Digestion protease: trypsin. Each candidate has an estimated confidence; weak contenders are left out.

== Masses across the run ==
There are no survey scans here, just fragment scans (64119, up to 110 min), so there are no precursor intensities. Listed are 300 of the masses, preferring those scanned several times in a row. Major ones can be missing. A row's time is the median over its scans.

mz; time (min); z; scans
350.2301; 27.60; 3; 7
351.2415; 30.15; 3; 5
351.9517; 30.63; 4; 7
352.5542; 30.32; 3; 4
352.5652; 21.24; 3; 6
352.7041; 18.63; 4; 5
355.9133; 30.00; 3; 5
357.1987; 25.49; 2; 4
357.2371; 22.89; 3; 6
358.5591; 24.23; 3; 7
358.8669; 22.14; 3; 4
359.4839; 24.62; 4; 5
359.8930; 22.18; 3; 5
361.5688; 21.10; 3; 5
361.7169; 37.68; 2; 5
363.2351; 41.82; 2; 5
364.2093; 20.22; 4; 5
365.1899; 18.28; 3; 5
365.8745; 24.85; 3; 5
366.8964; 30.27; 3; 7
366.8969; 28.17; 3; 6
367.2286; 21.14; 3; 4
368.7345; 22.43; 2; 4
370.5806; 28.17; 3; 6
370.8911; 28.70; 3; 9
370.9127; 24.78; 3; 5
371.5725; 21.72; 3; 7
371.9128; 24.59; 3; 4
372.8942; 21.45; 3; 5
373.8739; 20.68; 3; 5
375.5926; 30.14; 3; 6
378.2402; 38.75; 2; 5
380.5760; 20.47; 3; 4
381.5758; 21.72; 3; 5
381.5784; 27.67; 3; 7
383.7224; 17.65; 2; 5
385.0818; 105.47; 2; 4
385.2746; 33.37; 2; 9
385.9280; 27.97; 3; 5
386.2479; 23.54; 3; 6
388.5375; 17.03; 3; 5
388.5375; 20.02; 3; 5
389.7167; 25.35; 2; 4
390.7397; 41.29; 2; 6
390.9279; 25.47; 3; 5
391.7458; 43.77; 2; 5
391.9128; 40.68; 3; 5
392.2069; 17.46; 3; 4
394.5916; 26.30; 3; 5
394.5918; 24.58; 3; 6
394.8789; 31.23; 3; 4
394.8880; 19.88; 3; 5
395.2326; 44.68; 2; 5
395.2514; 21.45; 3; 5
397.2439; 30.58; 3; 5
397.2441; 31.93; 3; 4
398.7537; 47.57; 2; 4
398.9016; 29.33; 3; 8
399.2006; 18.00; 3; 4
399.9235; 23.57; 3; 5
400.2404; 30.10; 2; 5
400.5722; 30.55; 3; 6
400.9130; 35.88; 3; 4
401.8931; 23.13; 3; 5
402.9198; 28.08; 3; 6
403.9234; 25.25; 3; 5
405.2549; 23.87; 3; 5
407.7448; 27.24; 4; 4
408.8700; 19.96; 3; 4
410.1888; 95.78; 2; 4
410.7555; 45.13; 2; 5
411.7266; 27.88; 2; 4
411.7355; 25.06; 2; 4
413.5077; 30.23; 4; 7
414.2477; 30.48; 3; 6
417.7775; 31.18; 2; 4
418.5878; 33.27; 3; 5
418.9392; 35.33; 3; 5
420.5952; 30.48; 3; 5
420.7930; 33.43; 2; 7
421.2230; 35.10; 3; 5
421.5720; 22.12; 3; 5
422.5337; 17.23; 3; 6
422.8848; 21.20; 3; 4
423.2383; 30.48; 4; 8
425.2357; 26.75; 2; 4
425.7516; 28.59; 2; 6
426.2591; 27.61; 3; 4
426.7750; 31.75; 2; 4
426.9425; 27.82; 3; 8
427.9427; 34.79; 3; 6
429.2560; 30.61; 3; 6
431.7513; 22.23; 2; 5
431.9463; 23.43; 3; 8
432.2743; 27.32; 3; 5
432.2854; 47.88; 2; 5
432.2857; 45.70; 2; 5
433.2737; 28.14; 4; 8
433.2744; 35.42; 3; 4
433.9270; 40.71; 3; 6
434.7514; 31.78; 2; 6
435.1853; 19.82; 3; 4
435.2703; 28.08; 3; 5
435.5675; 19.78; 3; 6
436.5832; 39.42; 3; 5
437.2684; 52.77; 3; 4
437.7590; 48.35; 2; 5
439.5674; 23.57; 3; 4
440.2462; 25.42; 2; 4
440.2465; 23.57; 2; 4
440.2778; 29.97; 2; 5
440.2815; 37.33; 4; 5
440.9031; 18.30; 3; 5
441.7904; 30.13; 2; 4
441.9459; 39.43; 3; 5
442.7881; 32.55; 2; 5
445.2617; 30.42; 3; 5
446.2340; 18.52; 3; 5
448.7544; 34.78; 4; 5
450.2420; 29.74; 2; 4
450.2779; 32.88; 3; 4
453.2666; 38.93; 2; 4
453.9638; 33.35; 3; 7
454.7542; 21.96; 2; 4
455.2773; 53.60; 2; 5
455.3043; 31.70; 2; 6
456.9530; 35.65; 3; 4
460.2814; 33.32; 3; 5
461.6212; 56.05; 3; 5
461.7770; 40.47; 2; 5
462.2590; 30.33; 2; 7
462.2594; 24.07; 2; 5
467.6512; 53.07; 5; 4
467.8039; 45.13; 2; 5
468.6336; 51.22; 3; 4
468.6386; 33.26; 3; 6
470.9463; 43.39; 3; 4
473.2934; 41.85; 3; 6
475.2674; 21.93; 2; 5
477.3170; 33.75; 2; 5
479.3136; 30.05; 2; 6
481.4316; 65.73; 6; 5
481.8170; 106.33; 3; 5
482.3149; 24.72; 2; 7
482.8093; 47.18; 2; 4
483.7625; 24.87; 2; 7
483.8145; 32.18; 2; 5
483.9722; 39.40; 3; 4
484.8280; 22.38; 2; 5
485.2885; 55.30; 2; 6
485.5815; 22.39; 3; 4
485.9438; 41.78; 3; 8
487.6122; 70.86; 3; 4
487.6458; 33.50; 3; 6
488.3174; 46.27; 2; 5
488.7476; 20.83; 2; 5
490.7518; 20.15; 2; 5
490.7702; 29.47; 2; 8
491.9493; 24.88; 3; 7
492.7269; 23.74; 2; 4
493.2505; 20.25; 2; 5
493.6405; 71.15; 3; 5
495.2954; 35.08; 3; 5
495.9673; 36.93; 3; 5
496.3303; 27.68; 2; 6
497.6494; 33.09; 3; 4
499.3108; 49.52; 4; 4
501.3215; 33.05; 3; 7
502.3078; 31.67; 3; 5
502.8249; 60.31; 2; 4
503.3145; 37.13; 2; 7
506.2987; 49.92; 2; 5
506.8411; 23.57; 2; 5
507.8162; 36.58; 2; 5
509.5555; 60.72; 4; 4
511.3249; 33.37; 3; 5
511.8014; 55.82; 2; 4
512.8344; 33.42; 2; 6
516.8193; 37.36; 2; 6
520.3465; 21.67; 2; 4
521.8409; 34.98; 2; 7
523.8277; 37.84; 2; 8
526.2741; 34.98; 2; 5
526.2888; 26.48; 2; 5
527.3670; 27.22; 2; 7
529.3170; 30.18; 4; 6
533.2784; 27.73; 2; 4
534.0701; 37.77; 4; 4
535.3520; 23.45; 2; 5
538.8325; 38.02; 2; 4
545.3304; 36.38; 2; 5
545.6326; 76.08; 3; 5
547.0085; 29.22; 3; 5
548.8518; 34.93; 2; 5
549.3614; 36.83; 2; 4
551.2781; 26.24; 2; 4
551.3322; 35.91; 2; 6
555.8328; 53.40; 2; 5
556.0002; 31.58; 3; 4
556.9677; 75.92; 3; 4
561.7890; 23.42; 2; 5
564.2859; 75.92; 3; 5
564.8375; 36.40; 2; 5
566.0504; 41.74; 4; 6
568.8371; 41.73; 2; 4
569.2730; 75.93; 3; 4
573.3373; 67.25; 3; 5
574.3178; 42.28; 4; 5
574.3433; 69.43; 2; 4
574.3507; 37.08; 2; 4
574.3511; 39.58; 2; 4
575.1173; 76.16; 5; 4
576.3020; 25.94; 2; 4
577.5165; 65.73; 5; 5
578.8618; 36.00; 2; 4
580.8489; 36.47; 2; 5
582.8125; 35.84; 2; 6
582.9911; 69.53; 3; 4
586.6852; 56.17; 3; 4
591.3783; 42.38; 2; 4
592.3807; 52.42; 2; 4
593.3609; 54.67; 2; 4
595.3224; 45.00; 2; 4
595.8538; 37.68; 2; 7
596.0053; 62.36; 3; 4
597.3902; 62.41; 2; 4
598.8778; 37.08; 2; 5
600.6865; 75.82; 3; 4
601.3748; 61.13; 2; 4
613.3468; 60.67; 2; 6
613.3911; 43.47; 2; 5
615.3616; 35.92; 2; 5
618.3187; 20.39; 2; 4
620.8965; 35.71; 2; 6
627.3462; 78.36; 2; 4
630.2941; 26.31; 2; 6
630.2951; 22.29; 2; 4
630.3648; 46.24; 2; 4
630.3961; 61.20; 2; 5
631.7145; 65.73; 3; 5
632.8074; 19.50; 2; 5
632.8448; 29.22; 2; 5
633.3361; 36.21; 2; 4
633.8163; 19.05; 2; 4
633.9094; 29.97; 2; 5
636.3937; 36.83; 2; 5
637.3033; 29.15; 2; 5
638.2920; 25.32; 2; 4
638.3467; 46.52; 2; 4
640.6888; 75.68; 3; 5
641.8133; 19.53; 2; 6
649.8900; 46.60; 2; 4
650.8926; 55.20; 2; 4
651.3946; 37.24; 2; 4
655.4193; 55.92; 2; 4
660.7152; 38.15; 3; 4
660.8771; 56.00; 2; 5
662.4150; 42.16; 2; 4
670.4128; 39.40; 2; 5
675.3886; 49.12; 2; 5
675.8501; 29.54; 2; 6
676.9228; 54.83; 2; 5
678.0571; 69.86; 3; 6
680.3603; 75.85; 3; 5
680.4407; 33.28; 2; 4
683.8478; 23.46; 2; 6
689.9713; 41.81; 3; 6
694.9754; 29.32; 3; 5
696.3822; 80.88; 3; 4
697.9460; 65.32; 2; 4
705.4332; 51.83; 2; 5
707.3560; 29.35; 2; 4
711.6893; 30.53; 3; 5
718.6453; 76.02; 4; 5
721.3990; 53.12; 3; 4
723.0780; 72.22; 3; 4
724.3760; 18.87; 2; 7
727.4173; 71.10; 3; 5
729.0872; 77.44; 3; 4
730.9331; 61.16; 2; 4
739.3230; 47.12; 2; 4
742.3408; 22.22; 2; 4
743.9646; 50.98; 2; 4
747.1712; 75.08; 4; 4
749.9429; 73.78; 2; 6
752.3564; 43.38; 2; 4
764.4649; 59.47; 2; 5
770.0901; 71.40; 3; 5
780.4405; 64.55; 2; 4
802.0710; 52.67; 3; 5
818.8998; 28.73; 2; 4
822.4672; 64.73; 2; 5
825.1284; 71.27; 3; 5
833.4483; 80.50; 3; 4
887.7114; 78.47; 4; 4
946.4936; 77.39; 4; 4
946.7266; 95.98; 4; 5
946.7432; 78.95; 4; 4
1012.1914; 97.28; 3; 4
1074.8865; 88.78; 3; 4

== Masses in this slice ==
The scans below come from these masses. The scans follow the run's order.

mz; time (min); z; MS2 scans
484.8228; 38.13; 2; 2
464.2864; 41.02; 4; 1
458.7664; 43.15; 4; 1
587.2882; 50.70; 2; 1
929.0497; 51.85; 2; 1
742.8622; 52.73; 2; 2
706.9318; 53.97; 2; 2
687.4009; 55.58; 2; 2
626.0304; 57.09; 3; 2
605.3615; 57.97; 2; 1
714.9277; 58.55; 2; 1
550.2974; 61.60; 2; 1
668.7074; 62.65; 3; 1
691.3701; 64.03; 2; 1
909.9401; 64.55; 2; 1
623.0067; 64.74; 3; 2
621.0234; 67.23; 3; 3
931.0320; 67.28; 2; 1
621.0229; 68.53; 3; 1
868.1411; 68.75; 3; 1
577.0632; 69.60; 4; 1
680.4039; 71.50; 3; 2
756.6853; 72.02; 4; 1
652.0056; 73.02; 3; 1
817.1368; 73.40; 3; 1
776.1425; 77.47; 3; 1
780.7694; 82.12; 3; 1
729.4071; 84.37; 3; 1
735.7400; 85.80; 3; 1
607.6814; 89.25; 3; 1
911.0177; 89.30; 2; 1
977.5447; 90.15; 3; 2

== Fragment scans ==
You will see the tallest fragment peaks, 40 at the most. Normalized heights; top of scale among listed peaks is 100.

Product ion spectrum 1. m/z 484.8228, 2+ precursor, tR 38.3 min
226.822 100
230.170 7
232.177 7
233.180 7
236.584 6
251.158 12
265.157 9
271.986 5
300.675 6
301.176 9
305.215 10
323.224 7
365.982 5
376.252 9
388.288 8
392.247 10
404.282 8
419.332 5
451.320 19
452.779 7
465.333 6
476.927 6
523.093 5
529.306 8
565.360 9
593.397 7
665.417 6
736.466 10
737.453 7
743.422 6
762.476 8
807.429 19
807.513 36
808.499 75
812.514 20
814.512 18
Annotated peaks: -
Match: no peptide assigned

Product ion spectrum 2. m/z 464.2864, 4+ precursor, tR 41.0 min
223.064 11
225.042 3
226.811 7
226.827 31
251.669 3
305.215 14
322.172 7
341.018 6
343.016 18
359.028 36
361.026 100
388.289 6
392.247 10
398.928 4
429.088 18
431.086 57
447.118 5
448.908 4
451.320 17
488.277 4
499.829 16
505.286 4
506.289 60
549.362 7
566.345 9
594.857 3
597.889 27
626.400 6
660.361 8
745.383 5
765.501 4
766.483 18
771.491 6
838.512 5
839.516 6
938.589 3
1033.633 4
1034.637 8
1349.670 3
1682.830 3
Annotated peaks:
y1 +K(tmtpro)	451.320
y2 +D	566.345
y3^2 +K(tmtpro)	499.829
y4^2 +V	549.362
y5^2 +P	597.889
y5^3	398.928
y6^2 +G	626.400
b1 +(tmtpro)-S	392.247
b2 +N	506.289
b4 +PG	660.361
b2-H2O	488.277
tag ion	305.215
Match: (tmtpro)-SNPGPVK(tmtpro)DK(tmtpro)
Assignment confidence: confident

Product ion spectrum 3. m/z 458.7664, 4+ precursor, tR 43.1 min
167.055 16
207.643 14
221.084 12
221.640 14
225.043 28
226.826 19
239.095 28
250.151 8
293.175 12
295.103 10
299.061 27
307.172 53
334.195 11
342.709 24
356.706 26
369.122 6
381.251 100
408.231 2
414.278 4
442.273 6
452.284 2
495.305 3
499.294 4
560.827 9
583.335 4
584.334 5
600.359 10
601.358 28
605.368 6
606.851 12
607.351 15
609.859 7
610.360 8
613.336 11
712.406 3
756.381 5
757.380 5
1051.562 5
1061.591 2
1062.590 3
Annotated peaks:
y4^2	381.251
y6^2 +LD	495.305
y7^2 +M	560.827
y8^2 +V	610.360
y9^4 +N	334.195
b1 +(tmtpro)-H	442.273
b1^2	221.640
b2 +G	499.294
b2^2	250.151
b3 +N	613.336
b3^2	307.172
b4 +V	712.406
b4^2	356.706
y8-H2O^2	601.358
a1	414.278
Match: (tmtpro)-HGNVMLDPGK(tmtpro)R
Assignment confidence: confident

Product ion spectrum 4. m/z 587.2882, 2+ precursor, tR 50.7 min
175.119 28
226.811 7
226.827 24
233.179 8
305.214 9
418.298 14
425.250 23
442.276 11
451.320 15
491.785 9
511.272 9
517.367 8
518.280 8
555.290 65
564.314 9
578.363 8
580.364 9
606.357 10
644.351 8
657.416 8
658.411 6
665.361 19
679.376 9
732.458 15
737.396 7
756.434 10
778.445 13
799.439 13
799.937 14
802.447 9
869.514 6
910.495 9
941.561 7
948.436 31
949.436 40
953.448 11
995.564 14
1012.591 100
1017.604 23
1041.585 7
Annotated peaks:
y1 +R	175.119
b3 +(tmtpro)-GPF	606.357
b4 +M	737.396
a3	578.363
precursor-CH4SO^2	555.290
tag ion	305.214
Match: (tmtpro)-GPFMM(ox)DR
Assignment confidence: fairly confident

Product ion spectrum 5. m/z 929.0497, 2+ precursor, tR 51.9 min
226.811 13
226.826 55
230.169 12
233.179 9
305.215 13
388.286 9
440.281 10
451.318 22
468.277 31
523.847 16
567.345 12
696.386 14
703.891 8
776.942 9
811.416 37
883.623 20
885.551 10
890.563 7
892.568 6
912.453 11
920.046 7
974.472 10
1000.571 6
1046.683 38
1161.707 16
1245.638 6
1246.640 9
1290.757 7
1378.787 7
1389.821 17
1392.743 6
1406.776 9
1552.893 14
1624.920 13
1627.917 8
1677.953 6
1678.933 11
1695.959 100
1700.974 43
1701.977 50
Annotated peaks:
y1 +K(tmtpro)	451.318
y2 +K(tmtpro)	883.623
y3 +Y	1046.683
y4 +D	1161.707
y5 +E	1290.757
y6 +V	1389.821
b1 +(tmtpro)-Y	468.277
b2 +V	567.345
b3 +E	696.386
b4 +D	811.416
b5 +Y	974.472
b6 +K(tmtpro)	1406.776
b6^2	703.891
a1	440.281
a6	1378.787
precursor-H2O^2	920.046
tag ion	305.215
Match: (tmtpro)-YVEDYK(tmtpro)K(tmtpro)
Assignment confidence: confident

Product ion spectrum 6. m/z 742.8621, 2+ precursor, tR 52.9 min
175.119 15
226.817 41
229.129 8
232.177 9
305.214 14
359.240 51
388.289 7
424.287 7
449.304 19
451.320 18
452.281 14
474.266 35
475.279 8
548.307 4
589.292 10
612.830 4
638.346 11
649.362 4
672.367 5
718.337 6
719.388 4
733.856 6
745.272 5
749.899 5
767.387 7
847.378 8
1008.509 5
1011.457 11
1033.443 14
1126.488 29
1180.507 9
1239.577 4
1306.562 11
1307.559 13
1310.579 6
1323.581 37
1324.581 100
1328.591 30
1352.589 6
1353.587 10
Annotated peaks:
y1 +R	175.119
y3 +IA	359.240
y4 +D	474.266
y5 +D	589.292
y6 +E	718.337
y7 +E	847.378
y9 +GE	1033.443
b1 +(tmtpro)-F	452.281
b3 +GE	638.346
b4 +E	767.387
b6 +ED	1011.457
b7 +D	1126.488
b8 +I	1239.577
y2-NH3	229.129
a1	424.287
precursor-H2O^2	733.856
tag ion	305.214
Match: (tmtpro)-FGEEEDDIAR
Assignment confidence: confident

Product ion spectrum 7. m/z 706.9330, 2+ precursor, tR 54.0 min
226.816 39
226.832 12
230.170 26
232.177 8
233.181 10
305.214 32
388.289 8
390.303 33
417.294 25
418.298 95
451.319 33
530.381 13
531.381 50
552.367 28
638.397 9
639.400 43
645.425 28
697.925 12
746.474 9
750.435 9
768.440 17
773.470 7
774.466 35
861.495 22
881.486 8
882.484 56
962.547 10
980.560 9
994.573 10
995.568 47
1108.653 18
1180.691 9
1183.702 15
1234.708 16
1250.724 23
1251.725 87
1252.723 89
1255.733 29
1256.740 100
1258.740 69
Annotated peaks:
y1 +K(tmtpro)	451.319
y2 +T	552.367
y3 +S	639.400
y4 +E	768.440
y5 +N	882.484
y6 +I	995.568
b1 +(tmtpro)-L	418.298
b2 +I	531.381
b3 +N	645.425
b4 +E	774.466
b5 +S	861.495
b6 +T	962.547
y4-H2O	750.435
a1	390.303
a4	746.474
precursor-H2O^2	697.925
tag ion	305.214
Match: (tmtpro)-LINESTK(tmtpro)
Assignment confidence: confident

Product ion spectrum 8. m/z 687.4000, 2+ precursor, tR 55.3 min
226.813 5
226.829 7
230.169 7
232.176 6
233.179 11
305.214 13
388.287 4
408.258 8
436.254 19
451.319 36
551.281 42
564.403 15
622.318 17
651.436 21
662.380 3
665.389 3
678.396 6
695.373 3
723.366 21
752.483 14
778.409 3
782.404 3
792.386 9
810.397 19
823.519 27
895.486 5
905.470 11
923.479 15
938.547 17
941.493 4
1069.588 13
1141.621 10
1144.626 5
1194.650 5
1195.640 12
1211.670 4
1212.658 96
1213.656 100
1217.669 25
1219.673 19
Annotated peaks:
y1 +K(tmtpro)	451.319
y2 +L	564.403
y3 +S	651.436
y4 +T	752.483
y5 +A	823.519
y6 +D	938.547
b1 +(tmtpro)-M	436.254
b2 +D	551.281
b3 +A	622.318
b4 +T	723.366
b5 +S	810.397
b6 +L	923.479
b5-H2O	792.386
b6-H2O	905.470
a1	408.258
a4	695.373
a5	782.404
a6	895.486
precursor-H2O^2	678.396
tag ion	305.214
Match: (tmtpro)-MDATSLK(tmtpro)
Assignment confidence: confident

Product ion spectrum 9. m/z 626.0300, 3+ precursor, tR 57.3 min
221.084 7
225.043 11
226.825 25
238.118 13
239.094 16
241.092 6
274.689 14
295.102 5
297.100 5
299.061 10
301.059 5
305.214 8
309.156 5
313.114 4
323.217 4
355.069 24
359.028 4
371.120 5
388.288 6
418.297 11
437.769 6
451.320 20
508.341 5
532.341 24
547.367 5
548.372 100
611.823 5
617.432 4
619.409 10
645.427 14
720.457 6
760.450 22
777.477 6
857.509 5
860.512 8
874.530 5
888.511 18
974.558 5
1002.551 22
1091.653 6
Annotated peaks:
y1 +K(tmtpro)	451.320
y2 +P	548.372
y2^2	274.689
y3 +A	619.409
y4 +T	720.457
y5 +G	777.477
y6 +P	874.530
y6^2	437.769
b1 +(tmtpro)-L	418.297
b2 +N	532.341
b3 +I	645.427
b4 +D	760.450
b5 +Q	888.511
b6 +N	1002.551
y6-NH3	857.509
a3	617.432
a5	860.512
a6	974.558
tag ion	305.214
Match: (tmtpro)-LNIDQNPGTAPK(tmtpro)
Assignment confidence: confident

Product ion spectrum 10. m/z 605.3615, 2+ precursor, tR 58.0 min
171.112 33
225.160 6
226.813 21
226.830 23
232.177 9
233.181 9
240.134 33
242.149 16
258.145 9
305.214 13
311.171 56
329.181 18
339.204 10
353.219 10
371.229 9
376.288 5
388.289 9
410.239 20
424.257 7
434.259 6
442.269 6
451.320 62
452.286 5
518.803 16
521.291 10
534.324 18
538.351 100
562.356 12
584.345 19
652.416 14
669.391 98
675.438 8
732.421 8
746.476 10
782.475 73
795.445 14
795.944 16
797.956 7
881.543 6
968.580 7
Annotated peaks:
y1 +K(tmtpro)	451.320
y2 +S	538.351
y3 +M	669.391
y4 +L	782.475
y5 +V	881.543
y6 +S	968.580
b2 +AV	171.112
b3 +A	242.149
b4 +S	329.181
b4-H2O	311.171
b5-H2O	410.239
internal-VAS-H2O	240.134
internal-VAS	258.145
internal-ASVL	371.229
tag ion	305.214
Match: AVASVLMSK(tmtpro)
Assignment confidence: confident

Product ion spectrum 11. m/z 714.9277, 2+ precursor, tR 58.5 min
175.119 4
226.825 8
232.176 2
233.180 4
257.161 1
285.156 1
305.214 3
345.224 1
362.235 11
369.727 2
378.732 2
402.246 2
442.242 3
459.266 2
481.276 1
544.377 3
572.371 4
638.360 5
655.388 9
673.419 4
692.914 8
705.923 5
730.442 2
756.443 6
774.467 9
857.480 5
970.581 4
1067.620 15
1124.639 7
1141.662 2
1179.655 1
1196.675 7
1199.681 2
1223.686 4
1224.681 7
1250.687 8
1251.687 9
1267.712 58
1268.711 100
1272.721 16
Annotated peaks:
y1 +R	175.119
y3 +GI	345.224
y4 +G	402.246
y5 +G	459.266
y7 +PV	655.388
y9 +TT	857.480
y11 +PL	1067.620
b1 +(tmtpro)-G	362.235
b3 +PL	572.371
b4 +T	673.419
b5 +T	774.467
b7 +PV	970.581
b10 +GGG	1141.662
y5-NH3	442.242
y7-NH3	638.360
a3	544.377
precursor-H2O^2	705.923
internal-GGGI	285.156
internal-PVGGGI	481.276
tag ion	305.214
Match: (tmtpro)-GPLTTPVGGGIR
Assignment confidence: confident

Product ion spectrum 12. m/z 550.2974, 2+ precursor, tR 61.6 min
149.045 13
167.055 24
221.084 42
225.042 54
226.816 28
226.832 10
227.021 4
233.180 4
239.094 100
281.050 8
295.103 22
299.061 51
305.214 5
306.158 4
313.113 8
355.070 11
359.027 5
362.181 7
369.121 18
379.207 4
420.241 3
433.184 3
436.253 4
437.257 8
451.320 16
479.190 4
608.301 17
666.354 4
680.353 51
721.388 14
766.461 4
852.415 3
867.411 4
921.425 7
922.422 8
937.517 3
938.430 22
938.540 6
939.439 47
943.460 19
Annotated peaks:
y3 +FGR	379.207
y6 +GML	680.353
b1 +(tmtpro)-D	420.241
b3 +GM	608.301
b4 +L	721.388
y3-NH3	362.181
tag ion	305.214
Match: (tmtpro)-DGMLFGR
Assignment confidence: leaning

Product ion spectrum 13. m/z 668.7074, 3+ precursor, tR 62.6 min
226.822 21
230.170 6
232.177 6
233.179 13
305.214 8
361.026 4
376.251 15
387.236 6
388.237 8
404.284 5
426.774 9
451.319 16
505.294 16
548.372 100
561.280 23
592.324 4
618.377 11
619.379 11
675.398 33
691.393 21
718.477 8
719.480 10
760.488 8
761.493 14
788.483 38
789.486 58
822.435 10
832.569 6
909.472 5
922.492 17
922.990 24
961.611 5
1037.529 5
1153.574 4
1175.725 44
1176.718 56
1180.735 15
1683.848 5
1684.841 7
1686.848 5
Annotated peaks:
y5	561.280
b2^2 +(tmtpro)-K(tmtpro)D	426.774
tag ion	305.214
Match: (tmtpro)-K(tmtpro)DYISIDSPMAR
Assignment confidence: tentative

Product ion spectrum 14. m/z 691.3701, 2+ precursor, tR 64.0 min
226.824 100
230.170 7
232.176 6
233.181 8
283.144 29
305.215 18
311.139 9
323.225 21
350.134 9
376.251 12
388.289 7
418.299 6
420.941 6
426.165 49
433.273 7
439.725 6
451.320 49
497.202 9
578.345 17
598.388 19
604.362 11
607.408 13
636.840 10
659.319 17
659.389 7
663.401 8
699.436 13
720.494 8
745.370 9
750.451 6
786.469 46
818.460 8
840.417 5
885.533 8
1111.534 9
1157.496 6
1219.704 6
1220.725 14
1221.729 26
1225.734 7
Annotated peaks:
y1 +K(tmtpro)	451.320
y2 +F	598.388
y3 +T	699.436
y4 +S	786.469
y5 +V	885.533
b2 +FY	311.139
b3 +D	426.165
b4 +A	497.202
a2	283.144
internal-YDA	350.134
tag ion	305.215
Match: FYDAVSTFK(tmtpro)
Assignment confidence: confident

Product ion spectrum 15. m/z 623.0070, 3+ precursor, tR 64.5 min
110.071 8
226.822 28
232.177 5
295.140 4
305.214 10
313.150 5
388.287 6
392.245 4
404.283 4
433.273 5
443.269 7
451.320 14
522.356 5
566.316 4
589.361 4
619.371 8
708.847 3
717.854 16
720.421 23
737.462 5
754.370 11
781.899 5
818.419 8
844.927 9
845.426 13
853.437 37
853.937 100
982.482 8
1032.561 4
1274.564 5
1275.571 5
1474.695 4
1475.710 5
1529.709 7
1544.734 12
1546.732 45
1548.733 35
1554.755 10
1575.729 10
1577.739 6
Annotated peaks:
y1 +K(tmtpro)	451.320
y4^2 +MFR	443.269
b1 +(tmtpro)-S	392.245
b5	754.370
b6 +V	853.437
b7 +E	982.482
b10^2 +MFR	708.847
y3-NH3	737.462
tag ion	305.214
Match: (tmtpro)-STCTGVEMFRK(tmtpro)
Assignment confidence: confident

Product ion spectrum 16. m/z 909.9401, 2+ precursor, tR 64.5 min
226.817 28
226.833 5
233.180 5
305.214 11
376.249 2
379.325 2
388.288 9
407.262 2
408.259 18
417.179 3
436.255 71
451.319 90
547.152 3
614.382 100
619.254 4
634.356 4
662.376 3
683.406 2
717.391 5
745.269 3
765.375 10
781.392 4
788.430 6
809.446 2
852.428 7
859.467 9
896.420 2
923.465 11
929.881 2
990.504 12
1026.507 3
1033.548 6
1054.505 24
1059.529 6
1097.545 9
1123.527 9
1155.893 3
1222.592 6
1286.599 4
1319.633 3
Annotated peaks:
y1 +K(tmtpro)	451.319
y2 +Y	614.382
y3 +C(triox)	765.375
y4 +M	896.420
b1 +(tmtpro)-M	436.255
b3 +PT	634.356
b4 +M(ox)	781.392
b5 +A	852.428
b6 +A	923.465
b7 +M	1054.505
y9-CH4SO	1319.633
b4-CH4SO	717.391
b5-CH4SO	788.430
b6-CH4SO	859.467
b7-CH4SO	990.504
a1	408.259
a7	1026.507
internal-PTM(ox)A	417.179
internal-PTM(ox)AAM	619.254
tag ion	305.214
Match: (tmtpro)-MPTM(ox)AAMC(triox)YK(tmtpro)
Assignment confidence: fairly confident

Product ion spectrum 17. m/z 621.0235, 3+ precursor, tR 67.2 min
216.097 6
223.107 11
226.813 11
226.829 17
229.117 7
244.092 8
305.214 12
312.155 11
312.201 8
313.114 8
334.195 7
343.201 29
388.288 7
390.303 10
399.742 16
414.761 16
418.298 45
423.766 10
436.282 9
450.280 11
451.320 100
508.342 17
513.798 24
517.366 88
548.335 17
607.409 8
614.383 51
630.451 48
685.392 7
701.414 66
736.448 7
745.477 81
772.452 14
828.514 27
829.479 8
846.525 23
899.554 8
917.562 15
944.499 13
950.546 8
Annotated peaks:
y1 +K(tmtpro)	451.320
y2 +Y	614.383
y3 +S	701.414
y4 +A	772.452
y5 +G	829.479
y6 +N(deam)	944.499
b1 +(tmtpro)-I	418.298
b2 +V	517.366
b3 +L	630.451
b4 +D	745.477
b5 +T	846.525
b6 +A	917.562
b5-H2O	828.514
b6-H2O	899.554
a1	390.303
internal-GAS	216.097
internal-LD	229.117
internal-AN(deam)G	244.092
tag ion	305.214
Match: (tmtpro)-IVLDTAN(deam)GASYK(tmtpro)
Assignment confidence: confident

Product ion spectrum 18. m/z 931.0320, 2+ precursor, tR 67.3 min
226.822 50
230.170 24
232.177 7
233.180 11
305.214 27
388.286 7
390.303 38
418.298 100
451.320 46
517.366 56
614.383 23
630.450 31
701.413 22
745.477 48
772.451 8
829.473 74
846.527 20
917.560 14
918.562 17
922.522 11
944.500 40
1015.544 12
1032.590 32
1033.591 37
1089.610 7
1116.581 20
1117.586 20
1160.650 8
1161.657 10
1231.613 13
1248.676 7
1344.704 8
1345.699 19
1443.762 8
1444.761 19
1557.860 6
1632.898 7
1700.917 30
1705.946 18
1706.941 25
The same neutral mass as scan 17, at another charge and at about the same time. Shared peaks include scan 17's b5, b6, y1, y2, y3, y4, y5 and y6.
Annotated peaks:
y1 +K(tmtpro)	451.320
y2 +Y	614.383
y3 +S	701.413
y4 +A	772.451
y5 +G	829.473
y6 +N(deam)	944.500
y7 +A	1015.544
y8 +T	1116.581
y9 +D	1231.613
y10 +L	1344.704
y11 +V	1443.762
b1 +(tmtpro)-I	418.298
b2 +V	517.366
b3 +L	630.450
b4 +D	745.477
b5 +T	846.527
b6 +A	917.560
b7 +N(deam)	1032.590
b8 +G	1089.610
b9 +A	1160.650
a1	390.303
precursor-NH3^2	922.522
tag ion	305.214
b7+i	1033.591
y8+i	1117.586
b9+i	1161.657
Match: (tmtpro)-IVLDTAN(deam)GASYK(tmtpro)
Assignment confidence: confident

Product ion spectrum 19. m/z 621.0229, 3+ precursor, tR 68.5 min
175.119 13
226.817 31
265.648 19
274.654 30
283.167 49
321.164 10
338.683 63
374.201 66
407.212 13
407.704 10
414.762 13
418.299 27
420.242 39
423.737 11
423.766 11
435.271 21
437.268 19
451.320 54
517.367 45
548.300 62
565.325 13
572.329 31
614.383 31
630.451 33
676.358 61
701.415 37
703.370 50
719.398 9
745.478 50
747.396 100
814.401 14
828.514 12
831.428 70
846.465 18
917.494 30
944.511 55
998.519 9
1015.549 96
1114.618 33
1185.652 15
The same precursor as scan 17. Recurring here: that scan's b1, b2, b3, b4, y1, y2 and y3.
Annotated peaks:
y1 +K(tmtpro)	451.320
y2 +Y	614.383
y3 +S	701.415
b1 +(tmtpro)-I	418.299
b2 +V	517.367
b3 +L	630.451
b4 +D	745.478
y7-NH3	998.519
b5-H2O	828.514
Match: (tmtpro)-IVLDTAN(deam)GASYK(tmtpro)
Assignment confidence: fairly confident

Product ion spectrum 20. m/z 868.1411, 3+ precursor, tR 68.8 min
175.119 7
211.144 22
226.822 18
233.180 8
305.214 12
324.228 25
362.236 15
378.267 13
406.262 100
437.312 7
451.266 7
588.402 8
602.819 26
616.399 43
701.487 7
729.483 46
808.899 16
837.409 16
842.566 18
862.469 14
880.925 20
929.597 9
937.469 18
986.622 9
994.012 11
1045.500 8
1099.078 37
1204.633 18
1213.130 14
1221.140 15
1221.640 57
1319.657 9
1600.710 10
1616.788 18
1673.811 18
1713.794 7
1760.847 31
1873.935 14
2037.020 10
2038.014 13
Annotated peaks:
y1 +R	175.119
y4^2 +MYK(tmtpro)	451.266
y7 +SSE	1204.633
y7^2	602.819
y8 +D	1319.657
y11 +PAE	1616.788
y11^2	808.899
y12 +G	1673.811
y12^2	837.409
y13 +S	1760.847
y13^2	880.925
y14 +I	1873.935
y14^2	937.469
y15^2 +I	994.012
y17^2 +PL	1099.078
b1 +(tmtpro)-T	406.262
b3 +PL	616.399
b4 +I	729.483
b5 +I	842.566
b6 +S	929.597
b7 +G	986.622
a1	378.267
a3	588.402
a4	701.487
precursor-NH3^3	862.469
internal-PL	211.144
internal-PLI	324.228
internal-PLII	437.312
tag ion	305.214
Match: (tmtpro)-TPLIISGPAEDSSEMYK(tmtpro)R
Assignment confidence: confident

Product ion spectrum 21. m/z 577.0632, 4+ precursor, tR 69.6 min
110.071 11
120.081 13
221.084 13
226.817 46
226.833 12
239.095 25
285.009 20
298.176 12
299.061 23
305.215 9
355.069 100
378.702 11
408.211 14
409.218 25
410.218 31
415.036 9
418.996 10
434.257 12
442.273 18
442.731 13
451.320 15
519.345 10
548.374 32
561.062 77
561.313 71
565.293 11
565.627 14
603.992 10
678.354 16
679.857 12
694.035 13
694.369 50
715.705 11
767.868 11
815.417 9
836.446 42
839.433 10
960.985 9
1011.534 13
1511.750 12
Annotated peaks:
y6	678.354
y7 +H	815.417
y7^2	408.211
y9 +PV	1011.534
b1 +(tmtpro)-H	442.273
b4^2 +Q(deam)QG	378.702
b5^2 +Q	442.731
imm. H	110.071
imm. F	120.081
tag ion	305.215
Match: (tmtpro)-HQ(deam)QGQPLSLPVHVADAFR
Assignment confidence: doubtful
Also possible: (tmtpro)-HQQ(deam)GQPLSLPVHVADAFR, doubtful

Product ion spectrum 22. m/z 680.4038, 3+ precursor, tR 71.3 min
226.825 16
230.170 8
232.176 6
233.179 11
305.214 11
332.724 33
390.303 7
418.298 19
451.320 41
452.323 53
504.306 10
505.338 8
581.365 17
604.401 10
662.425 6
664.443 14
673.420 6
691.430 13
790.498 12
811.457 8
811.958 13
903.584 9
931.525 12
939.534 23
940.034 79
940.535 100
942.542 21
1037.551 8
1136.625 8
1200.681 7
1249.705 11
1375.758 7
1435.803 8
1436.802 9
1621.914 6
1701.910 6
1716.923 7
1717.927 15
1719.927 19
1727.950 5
Annotated peaks:
y3 +GK(tmtpro)R	664.443
y3^2	332.724
y6 +EED	1037.551
y7 +V	1136.625
y8 +L	1249.705
y10 +SV	1435.803
y12 +SV	1621.914
y12^2	811.457
b1 +(tmtpro)-L	418.298
b3 +SV	604.401
b4 +S	691.430
b5 +V	790.498
b6 +L	903.584
b10	1375.758
b4-H2O	673.420
a1	390.303
tag ion	305.214
y12^2+i	811.958
y10+i	1436.802
Match: (tmtpro)-LSVSVLVEEDGK(tmtpro)R
Assignment confidence: confident

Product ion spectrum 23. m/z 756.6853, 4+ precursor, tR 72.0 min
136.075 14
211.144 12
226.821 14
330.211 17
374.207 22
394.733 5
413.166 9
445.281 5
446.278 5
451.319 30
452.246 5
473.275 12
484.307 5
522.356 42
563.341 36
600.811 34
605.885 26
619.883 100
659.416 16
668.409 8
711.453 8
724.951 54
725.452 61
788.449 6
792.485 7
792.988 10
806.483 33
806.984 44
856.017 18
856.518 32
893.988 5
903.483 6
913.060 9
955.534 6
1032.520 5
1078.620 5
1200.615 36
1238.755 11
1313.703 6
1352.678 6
Annotated peaks:
y1 +K(tmtpro)	451.319
y2 +A	522.356
y3 +H	659.416
y3^2	330.211
y4^2 +E	394.733
y5 +D	903.483
y5^2	452.246
y6 +E	1032.520
y8 +PA	1200.615
y8^2	600.811
y9 +L	1313.703
b3^2 +(tmtpro)-TK(tmtpro)E	484.307
b5^2 +TG	563.341
b6 +I	1238.755
b6^2	619.883
b7^2 +P	668.409
b8^2 +L	724.951
b9^2 +Y	806.483
b10^2 +V	856.017
internal-IP	211.144
internal-PLY	374.207
internal-PAED	413.166
internal-PLYV	473.275
imm. Y	136.075
b8^2+i	725.452
b9^2+i	806.984
b10^2+i	856.518
Match: (tmtpro)-TK(tmtpro)ETGIPLYVLPAEDEHAK(tmtpro)
Assignment confidence: confident

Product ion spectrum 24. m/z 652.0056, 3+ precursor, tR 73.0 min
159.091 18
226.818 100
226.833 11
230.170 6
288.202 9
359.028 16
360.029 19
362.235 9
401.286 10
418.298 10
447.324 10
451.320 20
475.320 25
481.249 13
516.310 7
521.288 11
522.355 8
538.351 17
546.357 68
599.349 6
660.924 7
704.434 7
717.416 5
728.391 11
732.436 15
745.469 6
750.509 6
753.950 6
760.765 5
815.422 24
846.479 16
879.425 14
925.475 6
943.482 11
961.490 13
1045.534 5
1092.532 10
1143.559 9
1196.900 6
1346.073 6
Annotated peaks:
y2 +LR	288.202
y3 +L	401.286
y4 +D	516.310
y7 +SEM(ox)	879.425
b1 +(tmtpro)-G	362.235
b2 +I	475.320
b3 +A	546.357
b4 +W	732.436
b5 +N	846.479
y5-CH4SO	599.349
y6-CH4SO	728.391
y7-CH4SO	815.422
y8-CH4SO	943.482
a2	447.324
imm. W	159.091
Match: (tmtpro)-GIAWNTQSEM(ox)DLLR
Assignment confidence: confident

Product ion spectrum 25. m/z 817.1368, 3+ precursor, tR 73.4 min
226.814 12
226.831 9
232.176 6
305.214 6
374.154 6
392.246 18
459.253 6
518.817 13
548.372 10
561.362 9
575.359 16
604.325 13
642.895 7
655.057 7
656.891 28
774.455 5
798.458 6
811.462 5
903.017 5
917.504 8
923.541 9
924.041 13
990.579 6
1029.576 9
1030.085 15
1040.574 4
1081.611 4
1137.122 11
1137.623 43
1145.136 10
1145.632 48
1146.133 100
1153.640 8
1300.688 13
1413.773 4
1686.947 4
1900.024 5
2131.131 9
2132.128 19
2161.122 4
Annotated peaks:
y3 +PEE	374.154
y9	1040.574
y10 +P	1137.623
y11 +Y	1300.688
y12 +I	1413.773
y13^2 +K(tmtpro)	923.541
y15^2 +PD	1029.576
b1 +(tmtpro)-S	392.246
b3 +PD	604.325
b4^2 +K(tmtpro)	518.817
b5^2 +I	575.359
b6^2 +Y	656.891
precursor-NH3^3	811.462
tag ion	305.214
y13^2+i	924.041
y15^2+i	1030.085
Match: (tmtpro)-SPDK(tmtpro)IYPGQVLRIPEE
Assignment confidence: fairly confident

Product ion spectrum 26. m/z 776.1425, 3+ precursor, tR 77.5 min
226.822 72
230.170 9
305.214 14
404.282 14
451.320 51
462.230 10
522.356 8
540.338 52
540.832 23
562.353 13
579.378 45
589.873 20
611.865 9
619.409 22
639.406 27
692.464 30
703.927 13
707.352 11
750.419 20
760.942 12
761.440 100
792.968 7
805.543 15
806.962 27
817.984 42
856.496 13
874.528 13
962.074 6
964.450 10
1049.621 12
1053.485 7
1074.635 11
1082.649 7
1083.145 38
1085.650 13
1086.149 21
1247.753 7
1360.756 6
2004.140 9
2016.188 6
Annotated peaks:
y1 +K(tmtpro)	451.320
y2 +Q	579.378
y3 +I	692.464
y4 +L	805.543
y6 +Q(deam)D	1049.621
y8 +VV	1247.753
y11^2 +K(tmtpro)QD	962.074
b1 +(tmtpro)-V	404.282
b4^2 +K(tmtpro)QD	540.338
b5^2 +V	589.873
b6^2 +V	639.406
b7^2 +Q(deam)	703.927
b8^2 +D	761.440
b9^2 +L	817.984
b10^2 +I	874.528
y2-NH3	562.353
tag ion	305.214
Match: (tmtpro)-VK(tmtpro)QDVVQ(deam)DLIQK(tmtpro)
Assignment confidence: confident

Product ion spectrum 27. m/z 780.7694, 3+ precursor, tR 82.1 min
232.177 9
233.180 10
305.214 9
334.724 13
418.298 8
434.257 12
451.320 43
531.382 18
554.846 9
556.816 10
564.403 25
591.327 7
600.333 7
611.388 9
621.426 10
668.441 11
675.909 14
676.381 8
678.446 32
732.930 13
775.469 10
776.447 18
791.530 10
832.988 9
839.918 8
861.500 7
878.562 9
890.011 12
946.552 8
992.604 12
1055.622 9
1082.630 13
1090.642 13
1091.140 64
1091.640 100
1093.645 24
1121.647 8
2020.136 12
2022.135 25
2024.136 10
Annotated peaks:
y1 +K(tmtpro)	451.320
y2 +L	564.403
b1 +(tmtpro)-I	418.298
b2 +I	531.382
b3 +H	668.441
b3^2	334.724
b7^2	556.816
b8^2 +S	600.333
b8-H2O^2	591.327
tag ion	305.214
Match: (tmtpro)-IIHLTDDSFDTDVLK(tmtpro)
Assignment confidence: confident
Looks chimeric with: (tmtpro)-ELEK(tmtpro)LENSLGGIK(tmtpro) (3+, m/z 781.48): y3 621.426, b3 676.381, y4 678.446, y5 791.530, y6 878.562, y7 992.604, y8 1121.647

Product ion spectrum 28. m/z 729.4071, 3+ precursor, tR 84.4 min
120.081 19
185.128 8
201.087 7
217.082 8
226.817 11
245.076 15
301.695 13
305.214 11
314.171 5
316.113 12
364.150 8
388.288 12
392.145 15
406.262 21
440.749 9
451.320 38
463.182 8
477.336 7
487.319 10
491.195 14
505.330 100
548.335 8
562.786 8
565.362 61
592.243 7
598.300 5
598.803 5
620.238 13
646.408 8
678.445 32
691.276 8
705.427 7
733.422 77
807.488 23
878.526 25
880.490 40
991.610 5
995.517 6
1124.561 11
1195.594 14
Annotated peaks: -
Match: no confident match

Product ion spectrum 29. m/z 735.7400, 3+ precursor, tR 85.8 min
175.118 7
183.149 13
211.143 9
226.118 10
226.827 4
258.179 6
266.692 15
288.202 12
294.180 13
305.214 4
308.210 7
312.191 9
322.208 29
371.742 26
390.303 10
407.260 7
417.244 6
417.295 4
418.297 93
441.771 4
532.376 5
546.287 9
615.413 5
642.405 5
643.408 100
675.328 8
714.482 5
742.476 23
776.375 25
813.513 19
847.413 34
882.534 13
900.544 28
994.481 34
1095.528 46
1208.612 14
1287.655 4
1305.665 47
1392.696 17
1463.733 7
Annotated peaks:
y1 +R	175.118
y2 +I	288.202
y3 +E	417.244
y4 +E	546.287
y5 +E	675.328
y6 +T	776.375
y7 +A	847.413
y8 +F	994.481
y9 +T	1095.528
y10 +L	1208.612
y11 +P	1305.665
y12 +S	1392.696
y13 +A	1463.733
b1 +(tmtpro)-L	418.297
b3 +PQ	643.408
b4 +V	742.476
b5 +A	813.513
b6 +S	900.544
y11-H2O	1287.655
b6-H2O	882.534
a1	390.303
a3	615.413
a4	714.482
internal-PL-CO	183.149
internal-PL	211.143
internal-PQ	226.118
internal-PLT-H2O	294.180
internal-PLT	312.191
tag ion	305.214
Match: (tmtpro)-LPQVASPLTFATEEEIR
Assignment confidence: confident

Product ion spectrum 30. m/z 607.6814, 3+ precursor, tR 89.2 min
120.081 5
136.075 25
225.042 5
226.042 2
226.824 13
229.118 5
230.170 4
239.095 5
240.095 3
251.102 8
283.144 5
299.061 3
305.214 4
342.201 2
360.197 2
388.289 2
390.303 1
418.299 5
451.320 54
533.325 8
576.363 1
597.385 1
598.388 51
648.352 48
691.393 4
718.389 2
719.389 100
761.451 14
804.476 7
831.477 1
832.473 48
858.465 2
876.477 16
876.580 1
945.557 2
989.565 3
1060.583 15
Annotated peaks:
y1 +K(tmtpro)	451.320
y2 +F	598.388
y3 +Y	761.451
y4 +D	876.477
y5 +I	989.565
b1 +(tmtpro)-L	418.299
b2 +D	533.325
b3 +D	648.352
b4 +A	719.389
b5 +I	832.473
b6 +I	945.557
b7 +D	1060.583
y4-H2O	858.465
a1	390.303
a4	691.393
a5	804.476
internal-ID	229.118
internal-IID	342.201
imm. F	120.081
imm. Y	136.075
tag ion	305.214
Match: (tmtpro)-LDDAIIDYFK(tmtpro)
Assignment confidence: confident

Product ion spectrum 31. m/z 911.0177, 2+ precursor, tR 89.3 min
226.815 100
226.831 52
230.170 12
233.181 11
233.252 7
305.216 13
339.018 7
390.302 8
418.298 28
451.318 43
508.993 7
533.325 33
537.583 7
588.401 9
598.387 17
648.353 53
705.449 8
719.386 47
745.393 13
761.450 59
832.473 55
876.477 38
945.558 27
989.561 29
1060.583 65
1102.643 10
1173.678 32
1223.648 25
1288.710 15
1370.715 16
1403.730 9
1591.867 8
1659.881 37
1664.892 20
Same neutral mass as scan 30, at another charge and at about the same time. Shared peaks include that scan's b5, b6, b7, y1, y2, y3, y4 and y5.
Annotated peaks:
y1 +K(tmtpro)	451.318
y2 +F	598.387
y3 +Y	761.450
y4 +D	876.477
y5 +I	989.561
y6 +I	1102.643
y7 +A	1173.678
y8 +D	1288.710
y9 +D	1403.730
b1 +(tmtpro)-L	418.298
b2 +D	533.325
b3 +D	648.353
b4 +A	719.386
b5 +I	832.473
b6 +I	945.558
b7 +D	1060.583
b8 +Y	1223.648
b9 +F	1370.715
a1	390.302
tag ion	305.216
Match: (tmtpro)-LDDAIIDYFK(tmtpro)
Assignment confidence: confident

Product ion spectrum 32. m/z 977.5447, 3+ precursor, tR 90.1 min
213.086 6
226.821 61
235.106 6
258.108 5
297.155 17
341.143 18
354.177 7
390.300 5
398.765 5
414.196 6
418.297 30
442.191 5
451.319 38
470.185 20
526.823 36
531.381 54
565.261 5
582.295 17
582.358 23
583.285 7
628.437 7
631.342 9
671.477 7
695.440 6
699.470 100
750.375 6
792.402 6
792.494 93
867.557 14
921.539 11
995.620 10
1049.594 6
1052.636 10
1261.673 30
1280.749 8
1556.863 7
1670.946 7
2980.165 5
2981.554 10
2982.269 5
Annotated peaks:
y1 +K(tmtpro)	451.319
y2 +M	582.358
y3 +L	695.440
y4 +P	792.494
y5 +E	921.539
y6 +Q	1049.594
y8 +PD	1261.673
y8^2	631.342
b1 +(tmtpro)-I	418.297
b2 +L	531.381
b3 +P	628.437
b4 +A	699.470
b6 +PA	867.557
b7 +Q	995.620
b8 +G	1052.636
b10 +LD	1280.749
b12 +FE	1556.863
a1	390.300
a4	671.477
internal-PD	213.086
internal-QE	258.108
internal-PAQ	297.155
internal-PDQ	341.143
internal-PAQG	354.177
internal-QGLD	414.196
internal-PDQE	470.185
Match: (tmtpro)-ILPAPAQGLDFELPDQEPLMK(tmtpro)
Assignment confidence: confident

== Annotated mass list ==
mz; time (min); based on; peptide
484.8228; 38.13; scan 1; no label
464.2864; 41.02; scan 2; (tmtpro)-SNPGPVK(tmtpro)DK(tmtpro)
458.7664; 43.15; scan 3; (tmtpro)-HGNVMLDPGK(tmtpro)R
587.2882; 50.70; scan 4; (tmtpro)-GPFMM(ox)DR
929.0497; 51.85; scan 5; (tmtpro)-YVEDYK(tmtpro)K(tmtpro)
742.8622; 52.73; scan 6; (tmtpro)-FGEEEDDIAR
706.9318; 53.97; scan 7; (tmtpro)-LINESTK(tmtpro)
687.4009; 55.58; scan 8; (tmtpro)-MDATSLK(tmtpro)
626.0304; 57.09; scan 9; (tmtpro)-LNIDQNPGTAPK(tmtpro)
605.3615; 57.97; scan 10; AVASVLMSK(tmtpro)
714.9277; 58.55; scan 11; (tmtpro)-GPLTTPVGGGIR
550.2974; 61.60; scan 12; (tmtpro)-DGMLFGR (uncertain)
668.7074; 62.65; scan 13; (tmtpro)-K(tmtpro)DYISIDSPMAR (uncertain)
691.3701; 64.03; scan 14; FYDAVSTFK(tmtpro)
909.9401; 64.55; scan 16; (tmtpro)-MPTM(ox)AAMC(triox)YK(tmtpro)
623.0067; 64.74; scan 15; (tmtpro)-STCTGVEMFRK(tmtpro)
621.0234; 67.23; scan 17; (tmtpro)-IVLDTAN(deam)GASYK(tmtpro)
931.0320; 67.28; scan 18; (tmtpro)-IVLDTAN(deam)GASYK(tmtpro)
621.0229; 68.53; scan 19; (tmtpro)-IVLDTAN(deam)GASYK(tmtpro)
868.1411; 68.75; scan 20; (tmtpro)-TPLIISGPAEDSSEMYK(tmtpro)R
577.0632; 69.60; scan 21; (tmtpro)-HQ(deam)QGQPLSLPVHVADAFR (only a guess)
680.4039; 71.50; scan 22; (tmtpro)-LSVSVLVEEDGK(tmtpro)R
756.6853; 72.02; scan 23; (tmtpro)-TK(tmtpro)ETGIPLYVLPAEDEHAK(tmtpro)
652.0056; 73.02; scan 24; (tmtpro)-GIAWNTQSEM(ox)DLLR
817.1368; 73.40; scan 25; (tmtpro)-SPDK(tmtpro)IYPGQVLRIPEE
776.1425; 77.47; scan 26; (tmtpro)-VK(tmtpro)QDVVQ(deam)DLIQK(tmtpro)
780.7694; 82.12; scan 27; (tmtpro)-IIHLTDDSFDTDVLK(tmtpro)
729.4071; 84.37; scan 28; no label
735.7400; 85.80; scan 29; (tmtpro)-LPQVASPLTFATEEEIR
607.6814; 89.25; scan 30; (tmtpro)-LDDAIIDYFK(tmtpro)
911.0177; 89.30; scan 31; (tmtpro)-LDDAIIDYFK(tmtpro)
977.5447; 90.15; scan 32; (tmtpro)-ILPAPAQGLDFELPDQEPLMK(tmtpro)